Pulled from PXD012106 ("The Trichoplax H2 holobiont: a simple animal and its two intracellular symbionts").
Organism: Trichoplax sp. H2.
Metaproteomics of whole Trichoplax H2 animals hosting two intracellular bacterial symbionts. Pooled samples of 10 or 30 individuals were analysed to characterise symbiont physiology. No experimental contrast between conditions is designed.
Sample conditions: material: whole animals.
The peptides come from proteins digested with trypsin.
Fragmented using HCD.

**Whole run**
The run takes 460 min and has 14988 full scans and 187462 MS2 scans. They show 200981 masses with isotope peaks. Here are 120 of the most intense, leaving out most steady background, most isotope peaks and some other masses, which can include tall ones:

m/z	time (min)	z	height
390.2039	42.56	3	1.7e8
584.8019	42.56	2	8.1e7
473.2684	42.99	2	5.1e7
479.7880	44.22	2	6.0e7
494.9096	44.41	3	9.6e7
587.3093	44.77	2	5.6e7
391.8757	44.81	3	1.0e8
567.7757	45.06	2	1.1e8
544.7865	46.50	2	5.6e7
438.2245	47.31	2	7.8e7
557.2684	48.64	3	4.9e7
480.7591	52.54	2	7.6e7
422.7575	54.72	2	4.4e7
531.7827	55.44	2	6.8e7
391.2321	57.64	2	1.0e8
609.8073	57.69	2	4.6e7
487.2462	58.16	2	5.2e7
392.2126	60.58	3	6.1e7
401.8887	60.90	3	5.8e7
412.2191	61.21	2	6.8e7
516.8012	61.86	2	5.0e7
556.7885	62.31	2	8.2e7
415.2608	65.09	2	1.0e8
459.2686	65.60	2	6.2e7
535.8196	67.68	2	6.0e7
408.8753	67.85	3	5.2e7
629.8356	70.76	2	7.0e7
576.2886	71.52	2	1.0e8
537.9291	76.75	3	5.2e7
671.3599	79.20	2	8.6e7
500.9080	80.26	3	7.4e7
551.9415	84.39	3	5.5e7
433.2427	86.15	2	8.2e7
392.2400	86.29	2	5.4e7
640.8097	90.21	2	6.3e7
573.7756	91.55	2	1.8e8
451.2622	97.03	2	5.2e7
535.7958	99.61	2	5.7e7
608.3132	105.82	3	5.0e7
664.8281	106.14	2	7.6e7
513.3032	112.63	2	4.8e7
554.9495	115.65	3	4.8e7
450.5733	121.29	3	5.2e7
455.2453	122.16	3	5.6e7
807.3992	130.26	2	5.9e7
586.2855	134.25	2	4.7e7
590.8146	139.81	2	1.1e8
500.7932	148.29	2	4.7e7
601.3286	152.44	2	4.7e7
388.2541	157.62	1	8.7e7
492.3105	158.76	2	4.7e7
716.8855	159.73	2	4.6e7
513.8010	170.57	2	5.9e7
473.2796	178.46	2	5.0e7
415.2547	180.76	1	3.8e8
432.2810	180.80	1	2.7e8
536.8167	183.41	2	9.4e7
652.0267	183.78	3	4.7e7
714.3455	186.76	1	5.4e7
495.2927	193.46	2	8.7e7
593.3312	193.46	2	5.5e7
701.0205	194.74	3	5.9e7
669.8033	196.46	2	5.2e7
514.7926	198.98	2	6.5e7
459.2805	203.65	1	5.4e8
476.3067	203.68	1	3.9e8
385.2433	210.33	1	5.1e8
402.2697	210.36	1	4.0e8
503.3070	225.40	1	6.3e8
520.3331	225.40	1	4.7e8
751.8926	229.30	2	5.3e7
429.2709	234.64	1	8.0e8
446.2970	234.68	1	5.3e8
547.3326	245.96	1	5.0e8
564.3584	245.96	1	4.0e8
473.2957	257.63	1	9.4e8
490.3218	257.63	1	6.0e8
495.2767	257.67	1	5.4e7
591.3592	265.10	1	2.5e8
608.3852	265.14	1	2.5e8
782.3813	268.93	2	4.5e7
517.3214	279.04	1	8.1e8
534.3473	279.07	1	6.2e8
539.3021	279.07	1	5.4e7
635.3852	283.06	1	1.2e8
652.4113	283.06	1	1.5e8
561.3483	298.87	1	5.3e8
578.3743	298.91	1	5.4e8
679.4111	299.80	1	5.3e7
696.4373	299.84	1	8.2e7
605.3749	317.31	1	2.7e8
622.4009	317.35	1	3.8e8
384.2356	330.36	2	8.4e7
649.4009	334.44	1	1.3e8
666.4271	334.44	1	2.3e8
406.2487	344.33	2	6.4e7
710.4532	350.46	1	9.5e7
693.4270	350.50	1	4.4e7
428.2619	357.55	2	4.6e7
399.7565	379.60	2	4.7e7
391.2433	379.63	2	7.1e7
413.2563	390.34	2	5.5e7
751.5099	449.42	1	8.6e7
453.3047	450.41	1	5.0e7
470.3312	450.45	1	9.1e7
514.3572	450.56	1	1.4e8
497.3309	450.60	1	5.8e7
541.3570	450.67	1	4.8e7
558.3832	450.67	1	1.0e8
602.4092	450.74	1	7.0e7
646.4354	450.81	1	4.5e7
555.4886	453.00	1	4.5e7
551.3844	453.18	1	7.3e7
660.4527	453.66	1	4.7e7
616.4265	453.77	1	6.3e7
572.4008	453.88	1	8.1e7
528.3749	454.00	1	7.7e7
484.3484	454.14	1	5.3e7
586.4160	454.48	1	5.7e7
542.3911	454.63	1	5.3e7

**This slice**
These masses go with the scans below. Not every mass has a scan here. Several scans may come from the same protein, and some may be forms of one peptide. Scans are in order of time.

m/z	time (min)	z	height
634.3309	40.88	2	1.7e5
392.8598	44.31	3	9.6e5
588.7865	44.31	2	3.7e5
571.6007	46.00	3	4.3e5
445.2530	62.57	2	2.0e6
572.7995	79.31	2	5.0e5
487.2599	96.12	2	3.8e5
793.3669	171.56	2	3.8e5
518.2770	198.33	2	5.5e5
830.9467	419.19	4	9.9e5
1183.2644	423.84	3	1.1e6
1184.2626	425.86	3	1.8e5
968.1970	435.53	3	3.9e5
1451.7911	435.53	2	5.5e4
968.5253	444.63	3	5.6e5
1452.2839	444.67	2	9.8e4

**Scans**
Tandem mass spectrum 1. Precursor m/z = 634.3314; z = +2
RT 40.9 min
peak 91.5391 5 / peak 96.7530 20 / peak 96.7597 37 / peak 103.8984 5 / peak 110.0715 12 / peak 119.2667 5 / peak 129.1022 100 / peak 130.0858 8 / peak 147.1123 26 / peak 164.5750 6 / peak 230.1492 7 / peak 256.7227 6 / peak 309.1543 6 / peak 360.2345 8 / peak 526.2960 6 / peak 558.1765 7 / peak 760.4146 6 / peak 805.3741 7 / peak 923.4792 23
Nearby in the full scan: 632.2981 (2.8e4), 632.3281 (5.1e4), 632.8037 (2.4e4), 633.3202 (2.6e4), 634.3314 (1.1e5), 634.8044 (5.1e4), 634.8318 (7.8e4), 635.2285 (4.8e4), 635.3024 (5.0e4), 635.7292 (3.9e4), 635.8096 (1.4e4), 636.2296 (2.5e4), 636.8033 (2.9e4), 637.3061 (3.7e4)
Fragment assignments: nothing assigned
First choice: not identified

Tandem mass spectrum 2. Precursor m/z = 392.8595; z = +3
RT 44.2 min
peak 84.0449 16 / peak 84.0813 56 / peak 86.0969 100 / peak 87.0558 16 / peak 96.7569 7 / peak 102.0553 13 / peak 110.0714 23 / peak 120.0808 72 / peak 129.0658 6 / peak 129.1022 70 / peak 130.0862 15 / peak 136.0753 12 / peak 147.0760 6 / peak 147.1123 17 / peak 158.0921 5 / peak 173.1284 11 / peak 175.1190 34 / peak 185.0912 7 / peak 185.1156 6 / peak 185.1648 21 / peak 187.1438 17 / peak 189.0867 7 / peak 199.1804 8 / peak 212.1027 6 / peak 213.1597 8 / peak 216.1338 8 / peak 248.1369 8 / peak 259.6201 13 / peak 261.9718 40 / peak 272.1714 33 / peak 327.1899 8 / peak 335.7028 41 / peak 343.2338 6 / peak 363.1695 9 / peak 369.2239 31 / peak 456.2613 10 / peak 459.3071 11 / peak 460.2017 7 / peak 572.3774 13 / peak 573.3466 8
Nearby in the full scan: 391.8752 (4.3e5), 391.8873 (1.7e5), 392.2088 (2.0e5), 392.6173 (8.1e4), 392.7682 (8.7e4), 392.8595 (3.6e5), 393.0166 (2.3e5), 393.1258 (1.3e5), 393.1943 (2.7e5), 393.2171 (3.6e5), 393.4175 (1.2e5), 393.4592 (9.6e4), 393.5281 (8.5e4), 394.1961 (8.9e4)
Fragment assignments: 175.12 -> y1 +R; 272.17 -> y2 +P; 369.22 -> y3 +P; 185.12 -> y3 2+; 216.13 -> b2 +SK; 460.20 -> b4 +ED; 158.09 -> y1-NH3; 84.04 -> imm. E-H2O; 84.08 -> imm. K-NH3; 87.06 -> imm. N; 102.06 -> imm. E; 120.08 -> imm. F
First choice: SKEDFNSPPR
Estimated confidence: 0.99
Alternative assignments: none
Protein: AAA+ ATPase domain-containing protein (TRIADDRAFT_20411, B3RPT9, Trichoplax adhaerens)

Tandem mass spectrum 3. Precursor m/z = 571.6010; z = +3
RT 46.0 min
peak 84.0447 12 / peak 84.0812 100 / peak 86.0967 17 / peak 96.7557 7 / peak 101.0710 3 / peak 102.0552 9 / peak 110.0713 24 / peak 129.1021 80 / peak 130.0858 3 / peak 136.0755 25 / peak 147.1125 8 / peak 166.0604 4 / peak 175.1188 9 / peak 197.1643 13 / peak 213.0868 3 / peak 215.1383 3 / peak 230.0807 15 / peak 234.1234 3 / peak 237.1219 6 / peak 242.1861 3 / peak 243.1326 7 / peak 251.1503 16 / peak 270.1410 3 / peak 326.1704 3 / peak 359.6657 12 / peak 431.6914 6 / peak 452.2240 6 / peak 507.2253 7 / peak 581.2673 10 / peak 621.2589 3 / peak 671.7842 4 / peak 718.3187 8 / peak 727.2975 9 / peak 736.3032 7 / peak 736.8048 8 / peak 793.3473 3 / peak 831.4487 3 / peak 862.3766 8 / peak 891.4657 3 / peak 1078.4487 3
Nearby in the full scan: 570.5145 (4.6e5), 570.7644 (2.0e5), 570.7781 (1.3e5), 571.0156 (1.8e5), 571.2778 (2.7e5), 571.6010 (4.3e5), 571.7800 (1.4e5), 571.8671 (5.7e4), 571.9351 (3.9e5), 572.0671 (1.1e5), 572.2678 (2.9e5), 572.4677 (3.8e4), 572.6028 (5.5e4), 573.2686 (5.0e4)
Fragment assignments: 175.12 -> y1 +R; 452.22 -> y3 +NY; 581.27 -> y4 +E; 718.32 -> y5 +H; 359.67 -> y5 2+; 862.38 -> y7 +GS; 431.69 -> y7 2+; 1078.45 -> y9 +SE; 621.26 -> y10 2+ +Y; 671.78 -> y11 2+ +T; 736.30 -> y12 2+ +E; 242.19 -> b2 +KI; 727.30 -> y12-H2O 2+; 84.04 -> imm. E-H2O; 84.08 -> imm. K-NH3; 86.10 -> imm. L/I; 102.06 -> imm. E; 110.07 -> imm. H; 136.08 -> imm. Y; 736.80 -> y12 2+ isotope
First choice: KIETYSEGSHENYR
Estimated confidence: 0.99
Alternative assignments: none
Protein: AAA+ ATPase domain-containing protein (TRIADDRAFT_20411, B3RPT9, Trichoplax adhaerens)

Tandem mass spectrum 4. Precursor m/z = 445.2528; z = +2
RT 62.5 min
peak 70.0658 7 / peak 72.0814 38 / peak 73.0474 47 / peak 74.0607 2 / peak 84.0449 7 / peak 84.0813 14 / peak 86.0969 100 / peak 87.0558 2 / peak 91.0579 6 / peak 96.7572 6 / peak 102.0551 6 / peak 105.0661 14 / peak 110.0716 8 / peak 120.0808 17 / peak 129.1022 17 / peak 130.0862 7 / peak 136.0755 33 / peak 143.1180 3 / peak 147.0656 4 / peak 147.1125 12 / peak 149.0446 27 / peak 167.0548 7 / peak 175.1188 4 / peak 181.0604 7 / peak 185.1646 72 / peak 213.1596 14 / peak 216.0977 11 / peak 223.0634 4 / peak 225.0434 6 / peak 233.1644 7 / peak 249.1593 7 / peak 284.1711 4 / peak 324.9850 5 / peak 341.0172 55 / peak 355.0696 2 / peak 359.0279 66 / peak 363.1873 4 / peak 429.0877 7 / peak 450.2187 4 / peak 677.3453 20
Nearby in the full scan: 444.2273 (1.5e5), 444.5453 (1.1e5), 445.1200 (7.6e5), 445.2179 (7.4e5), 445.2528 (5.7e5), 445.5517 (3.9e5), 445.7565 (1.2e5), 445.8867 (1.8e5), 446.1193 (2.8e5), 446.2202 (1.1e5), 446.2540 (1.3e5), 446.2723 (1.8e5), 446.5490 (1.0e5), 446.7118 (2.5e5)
Fragment assignments: 147.11 -> y1 +K; 363.19 -> y3 +SE; 450.22 -> y4 +S; 677.35 -> y7 +GGL; 213.16 -> b2 +LV; 129.10 -> y1-H2O; 130.09 -> y1-NH3; 185.16 -> a2; 72.08 -> imm. V; 84.04 -> imm. E-H2O; 84.08 -> imm. K-NH3; 86.10 -> imm. L/I; 102.06 -> imm. E
First choice: LVGGLSSEK
Estimated confidence: 0.99
Alternative assignments: none
Protein: AAA+ ATPase domain-containing protein (TRIADDRAFT_20411, B3RPT9, Trichoplax adhaerens)

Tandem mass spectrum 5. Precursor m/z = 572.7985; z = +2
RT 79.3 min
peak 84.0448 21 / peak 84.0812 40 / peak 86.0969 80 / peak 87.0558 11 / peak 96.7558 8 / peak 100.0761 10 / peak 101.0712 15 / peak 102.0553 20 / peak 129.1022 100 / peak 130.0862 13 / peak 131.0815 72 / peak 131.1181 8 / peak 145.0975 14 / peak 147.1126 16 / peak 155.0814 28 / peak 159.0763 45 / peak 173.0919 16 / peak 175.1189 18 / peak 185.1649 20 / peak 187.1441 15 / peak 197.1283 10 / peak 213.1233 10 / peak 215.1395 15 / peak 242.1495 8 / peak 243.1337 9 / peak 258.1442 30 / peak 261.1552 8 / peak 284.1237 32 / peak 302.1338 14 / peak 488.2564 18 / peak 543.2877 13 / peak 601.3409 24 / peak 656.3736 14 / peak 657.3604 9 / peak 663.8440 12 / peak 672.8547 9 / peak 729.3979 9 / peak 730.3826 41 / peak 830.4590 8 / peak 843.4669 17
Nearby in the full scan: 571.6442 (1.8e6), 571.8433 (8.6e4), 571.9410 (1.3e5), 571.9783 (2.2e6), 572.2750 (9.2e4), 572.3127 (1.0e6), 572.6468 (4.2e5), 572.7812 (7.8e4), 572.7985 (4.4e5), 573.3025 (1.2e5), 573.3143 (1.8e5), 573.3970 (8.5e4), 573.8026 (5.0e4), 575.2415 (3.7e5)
Fragment assignments: 175.12 -> y1 +R; 488.26 -> y4 +NQA; 601.34 -> y5 +I; 730.38 -> y6 +E; 843.47 -> y7 +I; 173.09 -> b2 +AT; 302.13 -> b3 +E; 155.08 -> b2-H2O; 284.12 -> b3-H2O; 145.10 -> a2; 84.04 -> imm. E-H2O; 86.10 -> imm. L/I; 87.06 -> imm. N; 101.07 -> imm. Q; 102.06 -> imm. E
First choice: ATEIEINQAR
Estimated confidence: 0.90
Alternative assignments: none
Protein: AAA+ ATPase domain-containing protein (TRIADDRAFT_20411, B3RPT9, Trichoplax adhaerens)

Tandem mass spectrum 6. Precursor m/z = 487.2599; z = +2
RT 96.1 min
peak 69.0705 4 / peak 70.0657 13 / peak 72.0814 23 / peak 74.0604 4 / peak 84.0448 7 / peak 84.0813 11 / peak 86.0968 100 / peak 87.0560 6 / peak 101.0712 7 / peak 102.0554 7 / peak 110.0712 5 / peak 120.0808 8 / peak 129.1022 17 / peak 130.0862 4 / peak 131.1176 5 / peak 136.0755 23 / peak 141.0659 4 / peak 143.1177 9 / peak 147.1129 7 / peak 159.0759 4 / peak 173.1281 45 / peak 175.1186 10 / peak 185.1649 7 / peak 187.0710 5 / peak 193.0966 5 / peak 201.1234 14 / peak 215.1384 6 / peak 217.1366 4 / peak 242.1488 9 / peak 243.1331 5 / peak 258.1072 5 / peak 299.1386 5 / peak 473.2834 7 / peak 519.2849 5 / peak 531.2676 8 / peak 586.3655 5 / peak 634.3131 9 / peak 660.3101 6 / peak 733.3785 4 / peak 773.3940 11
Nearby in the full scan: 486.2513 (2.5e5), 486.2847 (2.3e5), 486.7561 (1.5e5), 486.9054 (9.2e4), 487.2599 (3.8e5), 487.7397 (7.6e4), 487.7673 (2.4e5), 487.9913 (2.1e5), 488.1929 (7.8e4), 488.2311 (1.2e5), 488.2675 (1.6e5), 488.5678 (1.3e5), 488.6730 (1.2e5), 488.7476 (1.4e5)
Fragment assignments: 175.12 -> y1 +R; 531.27 -> y4 +MQP; 660.31 -> y5 +E; 773.39 -> y6 +L; 201.12 -> b2 +TV; 74.06 -> a1; 173.13 -> a2; 215.14 -> internal LE-CO; 243.13 -> internal LE; 70.07 -> imm. P; 72.08 -> imm. V; 84.04 -> imm. E-H2O; 86.10 -> imm. L/I; 101.07 -> imm. Q; 102.06 -> imm. E
First choice: TVLEMQPR
Estimated confidence: 0.98
Alternative assignments: none
Protein: AAA+ ATPase domain-containing protein (TRIADDRAFT_20411, B3RPT9, Trichoplax adhaerens)

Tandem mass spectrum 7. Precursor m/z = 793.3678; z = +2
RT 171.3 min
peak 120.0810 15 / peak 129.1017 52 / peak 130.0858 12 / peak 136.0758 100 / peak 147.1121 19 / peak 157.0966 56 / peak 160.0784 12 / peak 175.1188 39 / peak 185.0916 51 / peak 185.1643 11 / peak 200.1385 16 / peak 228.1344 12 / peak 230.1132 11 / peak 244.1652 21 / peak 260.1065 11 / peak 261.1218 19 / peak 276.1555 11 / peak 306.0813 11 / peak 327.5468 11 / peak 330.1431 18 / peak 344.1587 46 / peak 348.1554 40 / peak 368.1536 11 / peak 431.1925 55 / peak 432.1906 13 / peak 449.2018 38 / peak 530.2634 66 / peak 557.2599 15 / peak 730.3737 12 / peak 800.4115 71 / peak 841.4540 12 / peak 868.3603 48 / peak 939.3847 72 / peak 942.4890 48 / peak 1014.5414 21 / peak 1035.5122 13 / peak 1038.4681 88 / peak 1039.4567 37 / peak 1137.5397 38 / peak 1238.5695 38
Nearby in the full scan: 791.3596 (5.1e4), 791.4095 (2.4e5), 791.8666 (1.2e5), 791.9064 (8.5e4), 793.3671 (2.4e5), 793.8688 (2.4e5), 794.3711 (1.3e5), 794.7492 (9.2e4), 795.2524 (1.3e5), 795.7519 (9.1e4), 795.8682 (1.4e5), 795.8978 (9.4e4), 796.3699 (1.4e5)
Fragment assignments: 175.12 -> y1 +R; 868.36 -> y6; 1038.47 -> y8 +VA; 1137.54 -> y9 +V; 1238.57 -> y10 +T; 185.09 -> b2 +SP; 348.16 -> b3 +Y; 449.20 -> b4 +T; 330.14 -> b3-H2O; 431.19 -> b4-H2O; 530.26 -> b5-H2O; 157.10 -> a2; 261.12 -> internal PY; 120.08 -> imm. F; 136.08 -> imm. Y
First choice: SPYTVVAFQEC[+57.0215]ER
Estimated confidence: 0.99
Alternative assignments: none
Protein: AAA+ ATPase domain-containing protein (TRIADDRAFT_20411, B3RPT9, Trichoplax adhaerens)

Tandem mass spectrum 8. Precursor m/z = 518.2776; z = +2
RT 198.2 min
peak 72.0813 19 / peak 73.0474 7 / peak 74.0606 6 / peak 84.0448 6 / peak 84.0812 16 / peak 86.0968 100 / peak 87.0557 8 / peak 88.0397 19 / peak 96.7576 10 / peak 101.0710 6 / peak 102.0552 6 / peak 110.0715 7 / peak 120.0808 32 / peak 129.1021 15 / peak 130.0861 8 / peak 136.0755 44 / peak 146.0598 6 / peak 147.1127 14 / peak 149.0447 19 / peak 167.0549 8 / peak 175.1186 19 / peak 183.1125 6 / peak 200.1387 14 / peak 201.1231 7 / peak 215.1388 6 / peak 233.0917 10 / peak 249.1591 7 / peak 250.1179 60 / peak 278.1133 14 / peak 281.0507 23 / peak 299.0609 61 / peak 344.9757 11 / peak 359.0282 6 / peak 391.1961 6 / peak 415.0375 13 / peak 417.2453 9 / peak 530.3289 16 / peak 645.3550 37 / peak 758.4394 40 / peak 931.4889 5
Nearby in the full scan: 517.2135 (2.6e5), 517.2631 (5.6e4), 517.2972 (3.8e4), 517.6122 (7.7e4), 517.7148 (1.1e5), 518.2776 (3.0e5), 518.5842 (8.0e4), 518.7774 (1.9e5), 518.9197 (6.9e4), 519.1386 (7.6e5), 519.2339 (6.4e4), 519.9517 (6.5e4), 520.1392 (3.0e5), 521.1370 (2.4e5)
Fragment assignments: 175.12 -> y1 +R; 417.25 -> y3 +IE; 530.33 -> y4 +I; 645.36 -> y5 +D; 758.44 -> y6 +L; 278.11 -> b2 +NY; 391.20 -> b3 +L; 87.06 -> a1; 250.12 -> a2; 84.04 -> imm. E-H2O; 86.10 -> imm. L/I; 88.04 -> imm. D; 102.06 -> imm. E; 136.08 -> imm. Y
First choice: NYLDIIER
Estimated confidence: 0.99
Alternative assignments: none
Protein: AAA+ ATPase domain-containing protein (TRIADDRAFT_20411, B3RPT9, Trichoplax adhaerens)

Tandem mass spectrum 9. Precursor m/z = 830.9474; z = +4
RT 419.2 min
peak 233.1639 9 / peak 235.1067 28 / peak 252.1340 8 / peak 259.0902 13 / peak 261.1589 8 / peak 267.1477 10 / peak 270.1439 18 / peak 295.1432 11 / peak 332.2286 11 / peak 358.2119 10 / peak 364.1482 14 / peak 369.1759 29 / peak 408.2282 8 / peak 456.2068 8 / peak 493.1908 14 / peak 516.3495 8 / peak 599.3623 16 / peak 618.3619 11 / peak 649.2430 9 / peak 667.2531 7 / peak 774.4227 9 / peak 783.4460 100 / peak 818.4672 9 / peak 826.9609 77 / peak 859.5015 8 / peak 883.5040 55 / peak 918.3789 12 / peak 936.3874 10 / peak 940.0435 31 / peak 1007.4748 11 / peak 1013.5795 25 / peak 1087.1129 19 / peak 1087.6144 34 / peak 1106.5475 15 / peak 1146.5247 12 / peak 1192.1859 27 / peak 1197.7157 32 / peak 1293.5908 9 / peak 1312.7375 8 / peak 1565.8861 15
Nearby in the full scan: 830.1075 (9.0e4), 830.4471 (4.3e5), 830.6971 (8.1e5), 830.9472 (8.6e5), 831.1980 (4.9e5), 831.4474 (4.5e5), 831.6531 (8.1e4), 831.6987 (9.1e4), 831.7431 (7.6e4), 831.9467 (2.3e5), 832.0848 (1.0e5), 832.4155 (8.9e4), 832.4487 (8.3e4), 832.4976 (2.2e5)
Fragment assignments: 332.23 -> y3 +GKK; 516.35 -> y5 +AL; 1197.72 -> y11; 599.36 -> y11 2+; 1312.74 -> y12 +D; 1565.89 -> y15 +PGV; 783.45 -> y15 2+; 826.96 -> y16 2+ +S; 883.50 -> y17 2+ +L; 940.04 -> y18 2+ +I; 1013.58 -> y19 2+ +F; 1087.11 -> y20 2+ +F; 1192.19 -> y22 2+ +PI; 235.11 -> b2 +SF; 364.15 -> b3 +E; 493.19 -> b4 +E; 667.25 -> b6 +SS; 936.39 -> b9 +PAT; 1146.52 -> b11 +PI; 1293.59 -> b12 +F; 649.24 -> b6-H2O; 918.38 -> b9-H2O; 233.16 -> internal IF-CO; 252.13 -> internal PAT-H2O; 259.09 -> internal EE; 261.16 -> internal IF; 267.15 -> internal FF-CO; 270.14 -> internal PAT; 295.14 -> internal FF; 358.21 -> internal PIF; 369.18 -> internal PGVD; 408.23 -> internal IFF; 618.36 -> internal PIFFI; 1087.61 -> y20 2+ isotope
First choice: SFEESSPATPIFFILSPGVDPLKDVEALGKK selected as M+2
Estimated confidence: 0.99
Alternative assignments: none
Protein: AAA+ ATPase domain-containing protein (TRIADDRAFT_20411, B3RPT9, Trichoplax adhaerens)

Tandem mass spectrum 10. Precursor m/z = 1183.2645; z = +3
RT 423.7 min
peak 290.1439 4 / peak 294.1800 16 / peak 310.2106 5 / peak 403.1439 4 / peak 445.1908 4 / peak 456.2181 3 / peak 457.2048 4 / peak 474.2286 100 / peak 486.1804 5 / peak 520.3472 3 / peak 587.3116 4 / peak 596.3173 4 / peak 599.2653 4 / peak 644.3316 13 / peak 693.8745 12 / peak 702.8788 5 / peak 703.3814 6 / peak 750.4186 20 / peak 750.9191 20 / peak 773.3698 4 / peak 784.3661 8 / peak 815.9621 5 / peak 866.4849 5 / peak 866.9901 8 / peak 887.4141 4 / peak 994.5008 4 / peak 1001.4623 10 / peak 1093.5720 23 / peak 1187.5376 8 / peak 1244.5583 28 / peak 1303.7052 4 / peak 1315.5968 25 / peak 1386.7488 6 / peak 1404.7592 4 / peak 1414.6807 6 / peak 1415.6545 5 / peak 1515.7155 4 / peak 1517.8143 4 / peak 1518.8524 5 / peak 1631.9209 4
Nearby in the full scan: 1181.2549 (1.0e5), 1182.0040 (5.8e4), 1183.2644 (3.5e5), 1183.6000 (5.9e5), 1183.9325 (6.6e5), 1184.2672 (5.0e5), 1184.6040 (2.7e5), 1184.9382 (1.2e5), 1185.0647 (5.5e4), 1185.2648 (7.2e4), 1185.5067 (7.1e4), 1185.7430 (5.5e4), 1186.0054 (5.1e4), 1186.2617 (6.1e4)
Fragment assignments: 290.14 -> y2 +DR; 474.23 -> y4 +PS; 587.31 -> y5 +L; 644.33 -> y6 +G; 773.37 -> y7 +E; 887.41 -> y8 +N; 1001.46 -> y9 +N; 1187.54 -> y10 +W; 1244.56 -> y11 +G; 1315.60 -> y12 +A; 1515.72 -> y14 +TV; 310.21 -> b3 +VPI; 520.35 -> b5 +PI; 1093.57 -> b10; 1303.71 -> b12 +PL; 1404.76 -> b13 +T; 456.22 -> y4-H2O; 457.20 -> y4-NH3; 1386.75 -> b13-H2O; 403.14 -> internal TDDA; 445.19 -> internal LTDD
First choice: VPIPITEDLDPLTLLTDDATVAGWNNEGLPSDR
Estimated confidence: 0.99
Alternative assignments: none
Protein: AAA+ ATPase domain-containing protein (TRIADDRAFT_20411, B3RPT9, Trichoplax adhaerens)

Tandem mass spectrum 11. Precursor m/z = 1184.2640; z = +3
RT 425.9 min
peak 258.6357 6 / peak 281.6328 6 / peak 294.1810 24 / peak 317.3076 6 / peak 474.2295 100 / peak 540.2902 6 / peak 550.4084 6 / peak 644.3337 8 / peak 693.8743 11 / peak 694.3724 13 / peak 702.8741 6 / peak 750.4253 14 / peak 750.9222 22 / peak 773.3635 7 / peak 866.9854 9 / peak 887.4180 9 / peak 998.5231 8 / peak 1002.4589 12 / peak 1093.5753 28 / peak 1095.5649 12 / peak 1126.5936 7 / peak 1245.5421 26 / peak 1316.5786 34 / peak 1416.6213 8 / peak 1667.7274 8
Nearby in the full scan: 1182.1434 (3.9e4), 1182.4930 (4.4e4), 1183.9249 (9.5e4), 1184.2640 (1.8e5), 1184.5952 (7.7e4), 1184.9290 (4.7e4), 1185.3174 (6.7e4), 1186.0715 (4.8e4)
Fragment assignments: 474.23 -> y4; 644.33 -> y6 +GL; 887.42 -> y8 +NE; 1245.54 -> y11 +GWN[+0.9840]; 1316.58 -> y12 +A; 1093.58 -> b10
First choice: VPIPITEDLDPLTLLTDDATVAGWN[+0.9840]NEGLPSDR selected as M+2
Estimated confidence: 0.80
Alternative assignments: VPIPITEDLDPLTLLTDDATVAGWNN[+0.9840]EGLPSDR selected as M+2 [0.05]
Protein: AAA+ ATPase domain-containing protein (TRIADDRAFT_20411, B3RPT9, Trichoplax adhaerens)

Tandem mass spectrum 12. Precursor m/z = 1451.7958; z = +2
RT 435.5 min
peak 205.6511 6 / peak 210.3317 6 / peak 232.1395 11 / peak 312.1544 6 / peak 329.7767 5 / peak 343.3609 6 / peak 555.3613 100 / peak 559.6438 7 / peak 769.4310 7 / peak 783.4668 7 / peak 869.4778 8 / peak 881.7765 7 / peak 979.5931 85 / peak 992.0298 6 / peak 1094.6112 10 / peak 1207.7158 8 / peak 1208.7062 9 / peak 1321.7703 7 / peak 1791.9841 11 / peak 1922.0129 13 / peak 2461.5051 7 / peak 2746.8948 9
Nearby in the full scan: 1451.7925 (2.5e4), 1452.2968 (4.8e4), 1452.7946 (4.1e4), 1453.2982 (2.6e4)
Fragment assignments: 232.14 -> y2 +GR; 555.36 -> y5 +PLL; 783.47 -> y7 +LD; 979.59 -> y9 +PV; 1094.61 -> y10 +D; 1207.72 -> y11 +I; 1791.98 -> y16; 869.48 -> b9; 312.15 -> internal DPV
First choice: AVSNGDIVLIENLDEIIDPVLDPLLGR
Estimated confidence: 0.90
Alternative assignments: none
Protein: AAA+ ATPase domain-containing protein (TRIADDRAFT_20411, B3RPT9, Trichoplax adhaerens)

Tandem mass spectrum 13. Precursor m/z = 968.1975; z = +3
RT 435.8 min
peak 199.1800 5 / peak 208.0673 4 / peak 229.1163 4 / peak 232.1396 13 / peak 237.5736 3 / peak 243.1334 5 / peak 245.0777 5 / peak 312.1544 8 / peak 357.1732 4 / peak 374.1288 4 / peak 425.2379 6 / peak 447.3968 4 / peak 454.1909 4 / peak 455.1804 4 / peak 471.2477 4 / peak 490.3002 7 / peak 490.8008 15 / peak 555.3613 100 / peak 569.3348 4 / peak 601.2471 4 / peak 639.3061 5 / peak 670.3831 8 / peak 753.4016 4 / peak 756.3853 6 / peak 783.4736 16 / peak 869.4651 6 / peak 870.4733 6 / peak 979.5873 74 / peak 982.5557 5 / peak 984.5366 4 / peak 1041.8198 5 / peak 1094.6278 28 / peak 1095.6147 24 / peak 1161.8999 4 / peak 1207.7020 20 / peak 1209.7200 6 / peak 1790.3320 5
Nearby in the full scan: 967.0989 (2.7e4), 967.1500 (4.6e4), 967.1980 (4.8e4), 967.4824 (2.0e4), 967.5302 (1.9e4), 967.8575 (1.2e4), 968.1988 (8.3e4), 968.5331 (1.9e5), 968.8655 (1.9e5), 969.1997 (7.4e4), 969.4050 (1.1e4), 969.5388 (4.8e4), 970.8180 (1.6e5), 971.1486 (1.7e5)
The same neutral mass as scan 12, at another charge and at about the same time. The peaks in common include scan 12's b9, y2, y5, y7, y9, y10 and y11.
Fragment assignments: 232.14 -> y2 +GR; 555.36 -> y5 +PLL; 670.38 -> y6 +D; 783.47 -> y7 +L; 979.59 -> y9 +PV; 490.30 -> y9 2+; 1094.63 -> y10 +D; 1207.70 -> y11 +I; 756.39 -> b8; 869.47 -> b9 +L; 982.56 -> b10 +I; 639.31 -> b7-H2O; 229.12 -> internal DI; 243.13 -> internal IE; 245.08 -> internal DE; 312.15 -> internal DPV; 357.17 -> internal IEN; 374.13 -> internal SNGD; 425.24 -> internal IDPV; 471.25 -> internal LDEI; 870.47 -> b9 isotope
First choice: AVSNGDIVLIENLDEIIDPVLDPLLGR
Estimated confidence: 0.90
Alternative assignments: none
Protein: AAA+ ATPase domain-containing protein (TRIADDRAFT_20411, B3RPT9, Trichoplax adhaerens)

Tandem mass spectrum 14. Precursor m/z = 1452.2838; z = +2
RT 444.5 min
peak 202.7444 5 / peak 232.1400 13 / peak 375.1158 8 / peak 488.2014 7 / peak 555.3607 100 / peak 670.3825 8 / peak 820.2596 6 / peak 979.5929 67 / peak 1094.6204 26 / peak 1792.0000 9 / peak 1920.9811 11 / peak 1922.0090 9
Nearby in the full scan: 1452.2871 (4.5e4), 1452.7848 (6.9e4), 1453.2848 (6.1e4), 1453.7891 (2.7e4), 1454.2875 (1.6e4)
Fragment assignments: 232.14 -> y2 +GR; 555.36 -> y5 +PLL; 670.38 -> y6 +D; 979.59 -> y9 +PVL; 1094.62 -> y10 +D; 375.12 -> internal SN[+0.9840]GD
First choice: AVSN[+0.9840]GDIVLIENLDEIIDPVLDPLLGR
Estimated confidence: 0.40
Alternative assignments: AVSNGDIVLIEN[+0.9840]LDEIIDPVLDPLLGR [0.20]
Protein: AAA+ ATPase domain-containing protein (TRIADDRAFT_20411, B3RPT9, Trichoplax adhaerens), if the peptide is right

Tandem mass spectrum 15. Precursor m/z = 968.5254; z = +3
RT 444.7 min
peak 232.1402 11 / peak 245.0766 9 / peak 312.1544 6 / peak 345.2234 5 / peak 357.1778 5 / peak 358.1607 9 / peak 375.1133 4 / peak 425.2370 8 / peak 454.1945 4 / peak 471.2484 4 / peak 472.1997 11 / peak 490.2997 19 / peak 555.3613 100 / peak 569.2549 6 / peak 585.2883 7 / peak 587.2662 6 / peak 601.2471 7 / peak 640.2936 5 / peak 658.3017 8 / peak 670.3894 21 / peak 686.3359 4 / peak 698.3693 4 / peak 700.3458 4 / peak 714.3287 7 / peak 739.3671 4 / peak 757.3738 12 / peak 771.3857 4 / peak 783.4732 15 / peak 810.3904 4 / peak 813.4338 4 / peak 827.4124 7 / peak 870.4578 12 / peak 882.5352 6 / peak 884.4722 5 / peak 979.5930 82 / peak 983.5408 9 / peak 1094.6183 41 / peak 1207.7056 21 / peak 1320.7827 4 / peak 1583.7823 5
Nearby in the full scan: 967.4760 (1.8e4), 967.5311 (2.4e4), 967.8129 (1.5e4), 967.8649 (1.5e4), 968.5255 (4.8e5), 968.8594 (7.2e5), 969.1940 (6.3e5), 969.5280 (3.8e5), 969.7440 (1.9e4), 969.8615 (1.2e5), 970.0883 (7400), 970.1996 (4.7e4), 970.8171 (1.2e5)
Compared with scan 12, the neutral mass is about 0.98 Da heavier. Recurring here: that scan's y2, y5, y7, y9, y10 and y11. Moved by the same mass: scan 12's b9 to 870.46.
Fragment assignments: 232.14 -> y2 +GR; 345.22 -> y3 +L; 555.36 -> y5 +PL; 670.39 -> y6 +D; 783.47 -> y7 +L; 882.54 -> y8 +V; 979.59 -> y9 +P; 490.30 -> y9 2+; 1094.62 -> y10 +D; 1207.71 -> y11 +I; 1320.78 -> y12 +I; 658.30 -> b7; 757.37 -> b8 +V; 870.46 -> b9 +L; 983.54 -> b10 +I; 1583.78 -> b15; 640.29 -> b7-H2O; 739.37 -> b8-H2O; 245.08 -> internal DE; 312.15 -> internal DPV; 357.18 -> internal IEN; 358.16 -> internal LDE; 375.11 -> internal SN[+0.9840]GD; 425.24 -> internal IDPV; 471.25 -> internal LDEI
First choice: AVSN[+0.9840]GDIVLIENLDEIIDPVLDPLLGR
Estimated confidence: 0.85
Alternative assignments: none
Protein: AAA+ ATPase domain-containing protein (TRIADDRAFT_20411, B3RPT9, Trichoplax adhaerens)

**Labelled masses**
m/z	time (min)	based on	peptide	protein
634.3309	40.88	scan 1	not assigned	-
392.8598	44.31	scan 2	SKEDFNSPPR	AAA+ ATPase domain-containing protein (B3RPT9)
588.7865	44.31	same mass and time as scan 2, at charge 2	SKEDFNSPPR	AAA+ ATPase domain-containing protein (B3RPT9)
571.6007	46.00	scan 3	KIETYSEGSHENYR	AAA+ ATPase domain-containing protein (B3RPT9)
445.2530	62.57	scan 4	LVGGLSSEK	AAA+ ATPase domain-containing protein (B3RPT9)
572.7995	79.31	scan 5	ATEIEINQAR	AAA+ ATPase domain-containing protein (B3RPT9)
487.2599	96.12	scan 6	TVLEMQPR	AAA+ ATPase domain-containing protein (B3RPT9)
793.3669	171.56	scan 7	SPYTVVAFQEC[+57.0215]ER	AAA+ ATPase domain-containing protein (B3RPT9)
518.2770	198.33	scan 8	NYLDIIER	AAA+ ATPase domain-containing protein (B3RPT9)
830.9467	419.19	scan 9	SFEESSPATPIFFILSPGVDPLKDVEALGKK selected as M+2	AAA+ ATPase domain-containing protein (B3RPT9)
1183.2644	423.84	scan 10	VPIPITEDLDPLTLLTDDATVAGWNNEGLPSDR	AAA+ ATPase domain-containing protein (B3RPT9)
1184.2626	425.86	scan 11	VPIPITEDLDPLTLLTDDATVAGWN[+0.9840]NEGLPSDR selected as M+2 (uncertain)	AAA+ ATPase domain-containing protein (B3RPT9)
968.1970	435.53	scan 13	AVSNGDIVLIENLDEIIDPVLDPLLGR	AAA+ ATPase domain-containing protein (B3RPT9)
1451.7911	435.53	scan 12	AVSNGDIVLIENLDEIIDPVLDPLLGR	AAA+ ATPase domain-containing protein (B3RPT9)
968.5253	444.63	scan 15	AVSN[+0.9840]GDIVLIENLDEIIDPVLDPLLGR	AAA+ ATPase domain-containing protein (B3RPT9)
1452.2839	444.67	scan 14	AVSN[+0.9840]GDIVLIENLDEIIDPVLDPLLGR (only a guess)	AAA+ ATPase domain-containing protein (B3RPT9), if the peptide is right

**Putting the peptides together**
- Scans 2, 3, 4, 5, 6, 7, 8, 9, 10, 11, 12, 13 and 15: 10 peptides of AAA+ ATPase domain-containing protein (TRIADDRAFT_20411, B3RPT9, Trichoplax adhaerens). These scans cover residues 3329-3337, 3393-3425, 3471-3505, 3641-3650, 3867-3897, 3952-3965, 4176-4183, 4227-4239 and 4362-4371 of its 4464 residues. Scan 14 may belong here too.